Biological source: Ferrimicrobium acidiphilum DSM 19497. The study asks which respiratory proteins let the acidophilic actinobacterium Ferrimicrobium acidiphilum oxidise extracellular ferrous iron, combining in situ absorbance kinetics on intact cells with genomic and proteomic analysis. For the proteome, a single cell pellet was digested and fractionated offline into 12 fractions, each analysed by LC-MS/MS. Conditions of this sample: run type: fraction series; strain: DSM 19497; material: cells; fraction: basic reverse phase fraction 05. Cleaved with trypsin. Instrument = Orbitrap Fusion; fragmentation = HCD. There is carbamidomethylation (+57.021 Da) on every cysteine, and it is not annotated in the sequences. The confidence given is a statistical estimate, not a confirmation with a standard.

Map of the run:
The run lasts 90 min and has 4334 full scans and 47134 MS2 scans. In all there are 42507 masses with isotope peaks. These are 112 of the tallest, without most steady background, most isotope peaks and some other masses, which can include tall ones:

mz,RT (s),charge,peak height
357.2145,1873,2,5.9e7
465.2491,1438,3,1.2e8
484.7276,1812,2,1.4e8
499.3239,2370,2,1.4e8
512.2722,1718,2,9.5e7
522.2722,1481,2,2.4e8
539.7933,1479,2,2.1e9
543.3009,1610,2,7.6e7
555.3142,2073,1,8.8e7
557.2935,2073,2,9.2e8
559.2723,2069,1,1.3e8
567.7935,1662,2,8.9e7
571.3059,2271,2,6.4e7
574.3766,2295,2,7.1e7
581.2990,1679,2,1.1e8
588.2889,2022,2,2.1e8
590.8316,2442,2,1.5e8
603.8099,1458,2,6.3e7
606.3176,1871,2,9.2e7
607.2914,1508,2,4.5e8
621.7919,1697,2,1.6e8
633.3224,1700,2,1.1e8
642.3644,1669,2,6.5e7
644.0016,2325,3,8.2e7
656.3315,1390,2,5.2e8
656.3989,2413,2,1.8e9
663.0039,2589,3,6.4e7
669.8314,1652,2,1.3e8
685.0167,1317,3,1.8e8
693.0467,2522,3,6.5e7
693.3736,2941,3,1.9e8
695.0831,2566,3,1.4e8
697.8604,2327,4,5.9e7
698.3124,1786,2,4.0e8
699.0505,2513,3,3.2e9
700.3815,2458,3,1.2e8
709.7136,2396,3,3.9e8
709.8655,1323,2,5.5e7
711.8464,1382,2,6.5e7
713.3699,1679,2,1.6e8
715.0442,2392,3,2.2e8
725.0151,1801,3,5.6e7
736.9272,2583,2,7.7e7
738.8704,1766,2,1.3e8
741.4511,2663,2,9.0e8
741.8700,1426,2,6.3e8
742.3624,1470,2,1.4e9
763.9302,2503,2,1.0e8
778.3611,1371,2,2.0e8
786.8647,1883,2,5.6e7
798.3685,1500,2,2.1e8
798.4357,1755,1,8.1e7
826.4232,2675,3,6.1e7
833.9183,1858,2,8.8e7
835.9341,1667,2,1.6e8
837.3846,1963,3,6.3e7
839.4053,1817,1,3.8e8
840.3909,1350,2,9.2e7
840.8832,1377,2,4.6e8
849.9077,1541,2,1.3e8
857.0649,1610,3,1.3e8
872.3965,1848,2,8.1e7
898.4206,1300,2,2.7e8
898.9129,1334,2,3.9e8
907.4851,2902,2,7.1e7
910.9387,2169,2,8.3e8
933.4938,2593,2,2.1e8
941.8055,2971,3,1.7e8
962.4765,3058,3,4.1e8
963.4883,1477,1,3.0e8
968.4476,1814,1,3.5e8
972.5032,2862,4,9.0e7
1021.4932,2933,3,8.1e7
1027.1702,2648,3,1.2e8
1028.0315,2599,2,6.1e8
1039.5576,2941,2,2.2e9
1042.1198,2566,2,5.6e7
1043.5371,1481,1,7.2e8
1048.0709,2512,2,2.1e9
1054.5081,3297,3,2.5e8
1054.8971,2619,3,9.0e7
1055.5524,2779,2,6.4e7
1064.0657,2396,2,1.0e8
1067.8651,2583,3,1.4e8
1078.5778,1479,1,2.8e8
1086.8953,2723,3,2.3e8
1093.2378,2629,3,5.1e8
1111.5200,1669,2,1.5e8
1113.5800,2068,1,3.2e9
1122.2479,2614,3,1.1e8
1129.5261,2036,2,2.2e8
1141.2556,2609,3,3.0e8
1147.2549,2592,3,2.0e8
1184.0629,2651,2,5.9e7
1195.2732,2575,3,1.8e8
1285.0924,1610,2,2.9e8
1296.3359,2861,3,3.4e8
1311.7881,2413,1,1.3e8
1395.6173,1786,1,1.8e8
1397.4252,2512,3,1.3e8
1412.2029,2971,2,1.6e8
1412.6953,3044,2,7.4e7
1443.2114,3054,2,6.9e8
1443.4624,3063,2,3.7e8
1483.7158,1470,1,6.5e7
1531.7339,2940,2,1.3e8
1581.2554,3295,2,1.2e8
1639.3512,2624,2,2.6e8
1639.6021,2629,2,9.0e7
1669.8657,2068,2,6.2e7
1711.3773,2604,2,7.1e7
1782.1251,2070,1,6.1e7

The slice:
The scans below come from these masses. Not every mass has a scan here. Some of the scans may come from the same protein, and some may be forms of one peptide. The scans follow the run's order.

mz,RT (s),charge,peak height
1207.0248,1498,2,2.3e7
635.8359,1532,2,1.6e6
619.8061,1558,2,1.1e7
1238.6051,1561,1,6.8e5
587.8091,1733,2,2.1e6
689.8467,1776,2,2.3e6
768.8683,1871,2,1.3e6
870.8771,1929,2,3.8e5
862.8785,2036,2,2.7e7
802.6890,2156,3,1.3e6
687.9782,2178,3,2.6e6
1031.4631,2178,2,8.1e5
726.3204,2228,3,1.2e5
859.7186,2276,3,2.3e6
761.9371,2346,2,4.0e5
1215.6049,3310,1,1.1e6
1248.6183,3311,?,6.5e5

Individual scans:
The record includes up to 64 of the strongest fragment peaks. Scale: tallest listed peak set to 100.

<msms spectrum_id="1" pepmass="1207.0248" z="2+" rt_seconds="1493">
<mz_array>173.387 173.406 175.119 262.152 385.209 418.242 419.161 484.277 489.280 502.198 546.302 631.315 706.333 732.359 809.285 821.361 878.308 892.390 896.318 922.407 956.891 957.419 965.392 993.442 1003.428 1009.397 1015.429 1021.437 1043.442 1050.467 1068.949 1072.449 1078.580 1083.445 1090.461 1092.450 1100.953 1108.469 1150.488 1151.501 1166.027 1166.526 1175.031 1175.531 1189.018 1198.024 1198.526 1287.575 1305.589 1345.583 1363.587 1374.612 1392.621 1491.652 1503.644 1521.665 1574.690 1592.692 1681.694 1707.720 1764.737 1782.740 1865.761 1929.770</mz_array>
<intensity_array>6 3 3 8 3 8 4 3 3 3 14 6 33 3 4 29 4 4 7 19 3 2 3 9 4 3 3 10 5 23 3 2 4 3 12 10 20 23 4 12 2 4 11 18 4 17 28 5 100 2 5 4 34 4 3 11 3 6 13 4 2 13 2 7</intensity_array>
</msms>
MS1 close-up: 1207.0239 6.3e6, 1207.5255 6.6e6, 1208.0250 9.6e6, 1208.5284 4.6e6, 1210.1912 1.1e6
Call: not identified

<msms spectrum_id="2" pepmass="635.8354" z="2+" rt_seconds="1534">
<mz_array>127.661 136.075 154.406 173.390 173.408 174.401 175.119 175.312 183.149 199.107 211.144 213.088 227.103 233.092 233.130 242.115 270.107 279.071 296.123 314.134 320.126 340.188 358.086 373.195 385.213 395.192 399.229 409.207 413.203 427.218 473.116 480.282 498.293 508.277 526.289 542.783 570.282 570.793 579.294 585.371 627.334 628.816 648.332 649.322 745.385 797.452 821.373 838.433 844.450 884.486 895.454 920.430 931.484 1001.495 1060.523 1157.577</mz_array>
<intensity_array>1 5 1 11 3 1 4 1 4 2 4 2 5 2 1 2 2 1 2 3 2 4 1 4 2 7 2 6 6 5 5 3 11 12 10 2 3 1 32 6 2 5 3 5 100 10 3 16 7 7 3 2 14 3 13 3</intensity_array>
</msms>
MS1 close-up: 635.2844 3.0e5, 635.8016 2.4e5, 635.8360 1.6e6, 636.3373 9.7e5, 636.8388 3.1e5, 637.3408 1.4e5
Call: LPESVPGTTVDR
Confidence: 0.99
Protein: Beta-ketoadipyl-CoA thiolase (pcaF1, A0A0D8FWB8)
Marked peaks:
mz,ion
745.385,y7
579.294,y11^2
931.484,y9
1060.523,y10
508.277,b5-H2O
498.293,a5
526.289,b5
844.450,y8
413.203,PESV internal
409.207,b4-H2O
227.103,PE internal
427.218,b4
340.188,b3
211.144,b2
183.149,a2
373.195,y7^2
175.119,y1
1157.577,y11
314.134,PES internal
648.332,y6
570.282,y11-H2O^2
296.123,PES-H2O internal
199.107,PE-CO internal

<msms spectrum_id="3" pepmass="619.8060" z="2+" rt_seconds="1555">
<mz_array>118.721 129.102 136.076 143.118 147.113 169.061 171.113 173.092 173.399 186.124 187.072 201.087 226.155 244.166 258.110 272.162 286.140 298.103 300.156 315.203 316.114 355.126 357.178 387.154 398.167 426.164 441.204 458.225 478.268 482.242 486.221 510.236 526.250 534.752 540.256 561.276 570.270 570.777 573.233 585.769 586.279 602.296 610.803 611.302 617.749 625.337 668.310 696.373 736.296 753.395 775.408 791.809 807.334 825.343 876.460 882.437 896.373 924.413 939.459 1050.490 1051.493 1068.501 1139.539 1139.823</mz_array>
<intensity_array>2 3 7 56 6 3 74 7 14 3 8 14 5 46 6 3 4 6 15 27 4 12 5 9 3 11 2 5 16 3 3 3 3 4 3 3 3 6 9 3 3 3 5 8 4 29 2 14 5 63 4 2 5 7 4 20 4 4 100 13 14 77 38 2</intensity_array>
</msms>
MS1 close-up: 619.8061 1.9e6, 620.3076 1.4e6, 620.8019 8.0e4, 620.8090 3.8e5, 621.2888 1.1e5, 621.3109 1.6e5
Call: VAEGEGAFYAPK
Confidence: 0.99
Protein: Threonine--tRNA ligase (thrZ, A0A0D8FXE8)
Marked peaks:
mz,ion
939.459,y9
1068.501,y10
171.113,b2
753.395,y7
143.118,a2
244.166,y2
1139.539,y11
625.337,y5
315.203,y3
882.437,y8
478.268,y4
300.156,b3
1051.493,y10-H2O 13C
696.373,y6
201.087,AE internal
1050.490,y10-H2O
387.154,AEGE internal
187.072,EG internal
173.092,AE-CO internal
136.076,imm Y
258.110,AEG internal
298.103,EGE-H2O internal
147.113,y1
610.803,prec-H2O^2
357.178,b4
226.155,y2-H2O
458.225,a5
534.752,y10^2
924.413,b9
316.114,EGE internal
486.221,b5
169.061,EG-H2O internal
272.162,a3
129.102,y1-H2O
570.270,y11^2

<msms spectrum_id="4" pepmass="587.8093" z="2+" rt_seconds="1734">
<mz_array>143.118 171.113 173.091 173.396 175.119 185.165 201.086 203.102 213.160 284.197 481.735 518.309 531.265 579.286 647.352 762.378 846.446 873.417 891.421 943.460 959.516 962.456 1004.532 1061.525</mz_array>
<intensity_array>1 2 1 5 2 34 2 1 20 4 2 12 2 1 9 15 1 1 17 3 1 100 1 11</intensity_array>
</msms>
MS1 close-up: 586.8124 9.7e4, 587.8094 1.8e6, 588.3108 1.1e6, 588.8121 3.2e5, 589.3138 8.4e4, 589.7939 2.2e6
Call: IVAEDQ(+0.98)PFVR
Confidence: 0.99
Protein: Threonine--tRNA ligase (thrZ, A0A0D8FXE8)
Marked peaks:
mz,ion
962.456,y8
185.165,a2
213.160,b2
891.421,y7
762.378,y6
518.309,y4
1061.525,y9
647.352,y5
284.197,b3
175.119,y1
201.086,AE internal
481.735,y8^2
171.113,VA internal
531.265,y9^2
173.091,AE-CO internal
873.417,y7-H2O
143.118,VA-CO internal

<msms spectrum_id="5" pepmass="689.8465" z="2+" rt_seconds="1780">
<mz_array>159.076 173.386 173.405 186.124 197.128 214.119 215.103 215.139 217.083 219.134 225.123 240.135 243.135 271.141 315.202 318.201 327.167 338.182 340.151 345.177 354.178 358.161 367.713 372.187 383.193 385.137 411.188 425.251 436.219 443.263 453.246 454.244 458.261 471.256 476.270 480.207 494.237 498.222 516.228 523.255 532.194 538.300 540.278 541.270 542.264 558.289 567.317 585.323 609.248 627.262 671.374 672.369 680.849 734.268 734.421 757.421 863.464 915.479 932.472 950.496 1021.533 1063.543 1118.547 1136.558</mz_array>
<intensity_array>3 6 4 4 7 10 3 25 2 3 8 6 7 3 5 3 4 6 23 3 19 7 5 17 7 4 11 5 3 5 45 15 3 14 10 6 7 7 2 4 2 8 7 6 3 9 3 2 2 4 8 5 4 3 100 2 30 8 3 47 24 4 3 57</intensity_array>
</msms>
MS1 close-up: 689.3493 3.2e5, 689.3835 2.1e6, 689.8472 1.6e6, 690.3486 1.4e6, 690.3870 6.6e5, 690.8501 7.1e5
Call: EIDASQ(+0.98)PVSIYR
Confidence: 0.99
Protein: Threonine--tRNA ligase (thrZ, A0A0D8FXE8)
Marked peaks:
mz,ion
734.421,y6
1136.558,y10
950.496,y8
863.464,y7
215.139,a2
1021.533,y9
340.151,b3-H2O
411.188,b4-H2O
538.300,y4
225.123,b2-H2O
358.161,b3
197.128,PV internal
498.222,b5-H2O
243.135,b2
338.182,y2
367.713,y6^2
627.262,b6-H2O
159.076,AS internal
1118.547,y10-H2O
217.083,SQ(+0.98) internal
516.228,b5

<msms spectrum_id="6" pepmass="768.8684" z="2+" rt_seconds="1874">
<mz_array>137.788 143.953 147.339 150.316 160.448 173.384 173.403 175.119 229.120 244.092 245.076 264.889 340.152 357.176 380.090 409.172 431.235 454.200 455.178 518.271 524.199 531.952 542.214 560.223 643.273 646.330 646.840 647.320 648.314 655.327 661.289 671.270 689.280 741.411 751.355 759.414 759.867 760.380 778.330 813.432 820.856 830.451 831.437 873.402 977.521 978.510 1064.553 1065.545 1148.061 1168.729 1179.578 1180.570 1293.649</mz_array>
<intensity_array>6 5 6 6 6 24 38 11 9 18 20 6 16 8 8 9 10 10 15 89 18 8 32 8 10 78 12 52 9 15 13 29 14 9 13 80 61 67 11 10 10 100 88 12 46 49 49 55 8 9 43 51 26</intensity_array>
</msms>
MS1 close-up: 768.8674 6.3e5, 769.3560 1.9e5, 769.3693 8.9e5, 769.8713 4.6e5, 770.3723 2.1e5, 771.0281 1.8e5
Call: Q(+0.98)DLDSFALQSQQR
Confidence: 0.85
Protein: Beta-ketoadipyl-CoA thiolase (pcaF1, A0A0D8FWB8)
Marked peaks:
mz,ion
830.451,y7
518.271,y4
759.414,y6
646.330,y5
759.867,prec-H2O^2
1064.553,y9
977.521,y8
1179.578,y10
542.214,b5-H2O
245.076,b2
340.152,b3-H2O
455.178,b4-H2O
689.280,b6-H2O
646.840,y11^2
873.402,b8-H2O
175.119,y1
778.330,b7
431.235,y3
813.432,y7-NH3
741.411,y6-H2O
229.120,DL internal
560.223,b5

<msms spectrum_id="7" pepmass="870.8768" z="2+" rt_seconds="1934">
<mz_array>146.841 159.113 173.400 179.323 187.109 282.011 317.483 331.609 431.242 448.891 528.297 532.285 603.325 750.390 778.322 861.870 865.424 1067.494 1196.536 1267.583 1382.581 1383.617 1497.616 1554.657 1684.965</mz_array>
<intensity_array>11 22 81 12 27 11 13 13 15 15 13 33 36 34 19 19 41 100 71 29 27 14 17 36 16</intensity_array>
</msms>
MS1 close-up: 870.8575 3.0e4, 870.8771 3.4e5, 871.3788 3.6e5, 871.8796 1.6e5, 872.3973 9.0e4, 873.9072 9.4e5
Call: SVGDDAEW(+15.99)DFATNAAR
Confidence: 0.90
Protein: Threonine--tRNA ligase (thrZ, A0A0D8FXE8)
Marked peaks:
mz,ion
1067.494,y9
1196.536,y10
865.424,y8
603.325,y6
1554.657,y14
750.390,y7
532.285,y5
1267.583,y11
1382.581,y12
187.109,b2
159.113,a2
861.870,prec-H2O^2
1497.616,y13
431.242,y4

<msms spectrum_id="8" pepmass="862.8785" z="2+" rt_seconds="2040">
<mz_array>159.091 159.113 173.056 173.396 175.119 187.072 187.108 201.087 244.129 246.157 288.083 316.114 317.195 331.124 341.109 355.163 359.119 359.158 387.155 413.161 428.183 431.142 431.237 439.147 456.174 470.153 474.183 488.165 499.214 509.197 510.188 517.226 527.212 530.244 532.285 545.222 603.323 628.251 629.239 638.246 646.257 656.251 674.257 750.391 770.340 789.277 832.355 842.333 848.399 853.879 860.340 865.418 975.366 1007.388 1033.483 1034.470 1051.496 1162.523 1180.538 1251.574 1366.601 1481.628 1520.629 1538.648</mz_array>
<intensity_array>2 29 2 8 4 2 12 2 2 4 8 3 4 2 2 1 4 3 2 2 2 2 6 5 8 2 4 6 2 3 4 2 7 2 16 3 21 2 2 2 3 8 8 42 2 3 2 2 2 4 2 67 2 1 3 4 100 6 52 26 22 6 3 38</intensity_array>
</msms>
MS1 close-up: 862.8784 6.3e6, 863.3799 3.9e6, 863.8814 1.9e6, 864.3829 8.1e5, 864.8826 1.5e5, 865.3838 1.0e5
Against scan 7, the neutral mass is about 16.00 Da lighter. Shared peaks include that scan's b2, y4, y5, y6, y7 and y8. Shifted by that mass: that scan's y9 to 1051.496, y10 to 1180.538, y11 to 1251.574, y12 to 1366.601, y13 to 1481.628.
Call: SVGDDAEWDFATNAAR
Confidence: 0.99
Protein: Threonine--tRNA ligase (thrZ, A0A0D8FXE8)
Marked peaks:
mz,ion
1051.496,y9
865.418,y8
1180.538,y10
750.391,y7
1538.648,y14
159.113,a2
1251.574,y11
1366.601,y12
603.323,y6
532.285,y5
187.108,b2
456.174,b5-H2O
288.083,GDD internal
674.257,b7
656.251,b7-H2O
527.212,b6-H2O
1162.523,y10-H2O
431.237,y4
1481.628,y13
317.195,y3
175.119,y1
359.119,GDDA internal
246.157,y2
853.879,prec-H2O^2
1034.470,y9-NH3
474.183,b5
359.158,b4
1033.483,y9-H2O
545.222,b6
316.114,DAE internal
1520.629,y14-H2O
860.340,b8
201.087,AE internal
975.366,b9
431.142,DDAE internal
173.056,GD internal
244.129,b3
842.333,b8-H2O
517.226,a6
848.399,y8-NH3
187.072,DA internal
159.091,imm W

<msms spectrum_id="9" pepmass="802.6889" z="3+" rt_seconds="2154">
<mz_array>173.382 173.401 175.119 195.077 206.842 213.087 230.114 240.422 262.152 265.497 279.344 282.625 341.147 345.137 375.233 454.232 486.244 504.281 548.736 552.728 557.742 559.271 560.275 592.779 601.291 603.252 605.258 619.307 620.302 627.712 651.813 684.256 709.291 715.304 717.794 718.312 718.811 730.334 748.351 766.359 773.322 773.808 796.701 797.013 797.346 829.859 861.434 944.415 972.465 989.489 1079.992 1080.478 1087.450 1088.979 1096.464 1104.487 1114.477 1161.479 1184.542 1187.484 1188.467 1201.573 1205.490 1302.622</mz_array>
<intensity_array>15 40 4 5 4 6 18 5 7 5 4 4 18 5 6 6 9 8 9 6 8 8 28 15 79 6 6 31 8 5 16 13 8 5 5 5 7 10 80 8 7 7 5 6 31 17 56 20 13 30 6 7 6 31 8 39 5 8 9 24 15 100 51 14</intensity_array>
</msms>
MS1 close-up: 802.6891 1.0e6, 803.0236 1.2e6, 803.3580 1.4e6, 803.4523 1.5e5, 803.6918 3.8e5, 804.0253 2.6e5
Call: TQDDSHIFCTPDQLEDELSR
Confidence: 0.99
Protein: Threonine--tRNA ligase (thrZ, A0A0D8FXE8)
Marked peaks:
mz,ion
1201.573,y10
748.351,y6
601.291,y10^2
861.434,y7
1205.490,b10
1088.979,y18^2
797.346,b7
619.307,y5
989.489,y8
1187.484,b10-H2O
944.415,b8
230.114,b2
341.147,PDQ internal
829.859,b14^2
651.813,y11^2
592.779,y10-NH3^2
1188.467,b10-NH3
1302.622,y11
972.465,y8-NH3
684.256,b6
730.334,y6-H2O
1184.542,y10-NH3
486.244,y8-H2O^2
504.281,y4
709.291,b12^2
262.152,y2
1080.478,y18-NH3^2
773.322,b13^2
375.233,y3
552.728,b9^2
797.013,prec-NH3^3
213.087,b2-NH3
454.232,PDQL internal
603.252,b10^2
345.137,b3
175.119,y1

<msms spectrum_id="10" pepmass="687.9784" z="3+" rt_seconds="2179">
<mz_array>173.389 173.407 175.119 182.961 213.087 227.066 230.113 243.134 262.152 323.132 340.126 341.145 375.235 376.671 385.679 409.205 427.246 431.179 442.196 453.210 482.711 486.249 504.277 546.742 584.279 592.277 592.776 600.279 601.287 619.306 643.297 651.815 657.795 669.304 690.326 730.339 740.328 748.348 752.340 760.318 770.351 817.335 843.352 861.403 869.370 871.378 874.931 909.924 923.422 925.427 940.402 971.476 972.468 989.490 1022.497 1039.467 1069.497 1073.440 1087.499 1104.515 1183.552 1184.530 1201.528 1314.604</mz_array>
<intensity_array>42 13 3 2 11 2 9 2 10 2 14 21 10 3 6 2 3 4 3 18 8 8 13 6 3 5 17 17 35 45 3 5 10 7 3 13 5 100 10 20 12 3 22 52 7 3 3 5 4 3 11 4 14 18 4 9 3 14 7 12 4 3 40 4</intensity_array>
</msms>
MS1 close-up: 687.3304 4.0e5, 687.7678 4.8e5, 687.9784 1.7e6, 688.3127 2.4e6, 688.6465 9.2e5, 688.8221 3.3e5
Compared with scan 9, this peptide measures about 344.13 Da lighter. Shared peaks include that scan's y2, y3, y4, y5, y6, y8, y10^2 and y11^2. Shifted by that mass, divided by the ion's charge: that scan's b6 to 340.126 (b3 here), b7 to 453.210 (b4 here), b8 to 600.279 (b5 here), b10^2 to 431.179 (b7^2 here), b14^2 to 657.795 (b11^2 here).
Call: DSHIFCTPDQLEDELSR
Confidence: 0.99
Protein: Threonine--tRNA ligase (thrZ, A0A0D8FXE8)
Marked peaks:
mz,ion
748.348,y6
619.306,y5
601.287,y10^2
843.352,b7-H2O
341.145,PDQ internal
760.318,b6
989.490,y8
453.210,b4
600.279,b5
592.776,y10-NH3^2
1073.440,b9
340.126,b3
972.468,y8-NH3
504.277,y4
730.339,y6-H2O
1104.515,y9
213.087,PD internal
940.402,b8-H2O
375.235,y3
657.795,b11^2
262.152,y2
486.249,y8-H2O^2
1087.499,y9-NH3
651.815,y11^2
592.277,y10-H2O^2
1183.552,y10-H2O
971.476,y8-H2O
431.179,b7^2
643.297,y11-NH3^2
175.119,y1
442.196,TPDQ internal
243.134,LE internal

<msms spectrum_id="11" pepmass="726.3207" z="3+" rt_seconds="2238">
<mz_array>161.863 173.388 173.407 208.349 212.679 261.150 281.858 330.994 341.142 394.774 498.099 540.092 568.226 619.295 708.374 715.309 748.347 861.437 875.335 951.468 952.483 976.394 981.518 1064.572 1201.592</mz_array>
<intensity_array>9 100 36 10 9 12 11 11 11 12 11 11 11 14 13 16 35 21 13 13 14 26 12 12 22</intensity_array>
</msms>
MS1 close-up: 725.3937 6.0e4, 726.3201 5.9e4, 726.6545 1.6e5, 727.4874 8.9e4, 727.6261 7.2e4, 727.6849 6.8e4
Compared with scan 10, this peptide measures about 115.03 Da heavier. Recurring here: scan 10's y5 and y6. Shifted by that mass: scan 10's b4 to 568.226 (b5 here), b5 to 715.309 (b6 here), b6 to 875.335 (b7 here).
Call: DDSHIFCTPDQLEDELSR
Confidence: 0.90
Protein: Threonine--tRNA ligase (thrZ, A0A0D8FXE8)
Marked peaks:
mz,ion
748.347,y6
976.394,b8
1201.592,y10
861.437,y7
715.309,b6
619.295,y5
875.335,b7
568.226,b5

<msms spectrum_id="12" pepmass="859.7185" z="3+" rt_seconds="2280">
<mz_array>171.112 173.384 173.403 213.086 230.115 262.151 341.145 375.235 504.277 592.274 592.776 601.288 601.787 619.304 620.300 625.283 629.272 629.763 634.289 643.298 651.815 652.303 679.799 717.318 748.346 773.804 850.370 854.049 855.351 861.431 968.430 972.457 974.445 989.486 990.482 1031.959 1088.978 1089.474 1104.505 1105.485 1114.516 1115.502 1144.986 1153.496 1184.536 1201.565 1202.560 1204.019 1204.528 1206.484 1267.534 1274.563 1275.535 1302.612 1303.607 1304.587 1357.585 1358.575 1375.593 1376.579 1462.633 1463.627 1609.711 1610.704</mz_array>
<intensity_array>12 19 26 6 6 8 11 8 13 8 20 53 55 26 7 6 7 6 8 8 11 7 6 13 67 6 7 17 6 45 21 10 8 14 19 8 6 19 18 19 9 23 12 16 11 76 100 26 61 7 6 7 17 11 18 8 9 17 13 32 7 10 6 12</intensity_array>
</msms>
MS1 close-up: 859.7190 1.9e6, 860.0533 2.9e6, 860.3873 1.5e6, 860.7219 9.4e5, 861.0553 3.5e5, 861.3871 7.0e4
Call: no reliable match

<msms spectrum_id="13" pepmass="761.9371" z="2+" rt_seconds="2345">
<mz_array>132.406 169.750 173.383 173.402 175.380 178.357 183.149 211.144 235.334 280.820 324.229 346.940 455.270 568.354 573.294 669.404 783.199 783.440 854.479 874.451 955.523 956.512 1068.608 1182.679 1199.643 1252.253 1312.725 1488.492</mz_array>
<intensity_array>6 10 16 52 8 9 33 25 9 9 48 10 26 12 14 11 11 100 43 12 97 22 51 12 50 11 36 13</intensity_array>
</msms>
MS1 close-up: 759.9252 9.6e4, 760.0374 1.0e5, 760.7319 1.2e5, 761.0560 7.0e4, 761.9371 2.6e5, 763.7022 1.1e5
Call: PILMLTAPIPATER
Confidence: 0.99
Protein: Beta-ketoadipyl-CoA thiolase (pcaF1, A0A0D8FWB8)
Marked peaks:
mz,ion
783.440,y7
955.523,y9
1068.608,y10
1199.643,y11
324.229,b3
854.479,y8
1312.725,y12
183.149,a2
455.270,b4
211.144,b2
573.294,y5
568.354,b5
669.404,b6

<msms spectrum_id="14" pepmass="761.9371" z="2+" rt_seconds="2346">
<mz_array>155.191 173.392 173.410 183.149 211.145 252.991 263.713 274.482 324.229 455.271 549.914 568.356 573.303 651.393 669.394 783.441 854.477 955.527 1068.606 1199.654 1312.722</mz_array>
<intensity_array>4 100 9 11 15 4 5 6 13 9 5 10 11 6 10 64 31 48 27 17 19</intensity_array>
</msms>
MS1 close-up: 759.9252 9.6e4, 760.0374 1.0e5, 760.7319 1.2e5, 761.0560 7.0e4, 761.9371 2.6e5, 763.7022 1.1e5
Same precursor as scan 13 and at about the same time. Recurring here: scan 13's b5, y5, y7, y8, y9, y10, y11 and y12.
Call: PILMLTAPIPATER
Confidence: 0.99
Protein: Beta-ketoadipyl-CoA thiolase (pcaF1, A0A0D8FWB8)
Marked peaks:
mz,ion
783.441,y7
955.527,y9
854.477,y8
1068.606,y10
1312.722,y12
1199.654,y11
211.145,b2
324.229,b3
183.149,a2
573.303,y5
568.356,b5
455.271,b4
651.393,b6-H2O

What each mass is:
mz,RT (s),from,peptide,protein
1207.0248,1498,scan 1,unlabelled,-
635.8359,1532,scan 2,LPESVPGTTVDR,pcaF1
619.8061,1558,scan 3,VAEGEGAFYAPK,thrZ
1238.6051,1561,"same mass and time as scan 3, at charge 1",VAEGEGAFYAPK,thrZ
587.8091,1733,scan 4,IVAEDQ(+0.98)PFVR,thrZ
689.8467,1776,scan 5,EIDASQ(+0.98)PVSIYR,thrZ
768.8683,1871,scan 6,Q(+0.98)DLDSFALQSQQR,pcaF1
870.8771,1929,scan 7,SVGDDAEW(+15.99)DFATNAAR,thrZ
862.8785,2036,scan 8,SVGDDAEWDFATNAAR,thrZ
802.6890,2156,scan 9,TQDDSHIFCTPDQLEDELSR,thrZ
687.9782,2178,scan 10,DSHIFCTPDQLEDELSR,thrZ
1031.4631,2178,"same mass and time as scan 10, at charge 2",DSHIFCTPDQLEDELSR,thrZ
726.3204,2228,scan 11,DDSHIFCTPDQLEDELSR,thrZ
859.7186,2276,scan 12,unlabelled,-
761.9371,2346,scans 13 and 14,PILMLTAPIPATER,pcaF1
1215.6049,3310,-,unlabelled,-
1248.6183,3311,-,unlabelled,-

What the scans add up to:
- Scans 2, 6, 13 and 14: 3 peptides of Beta-ketoadipyl-CoA thiolase (pcaF1, A0A0D8FWB8). These scans cover residues 76-87, 169-181 and 284-297 of its 392 residues.
- Scans 3, 4, 5, 7, 8, 9, 10 and 11: 7 peptides of Threonine--tRNA ligase (thrZ, A0A0D8FXE8). These scans cover residues 124-133, 160-171, 381-400, 428-443 and 455-466 of its 643 residues.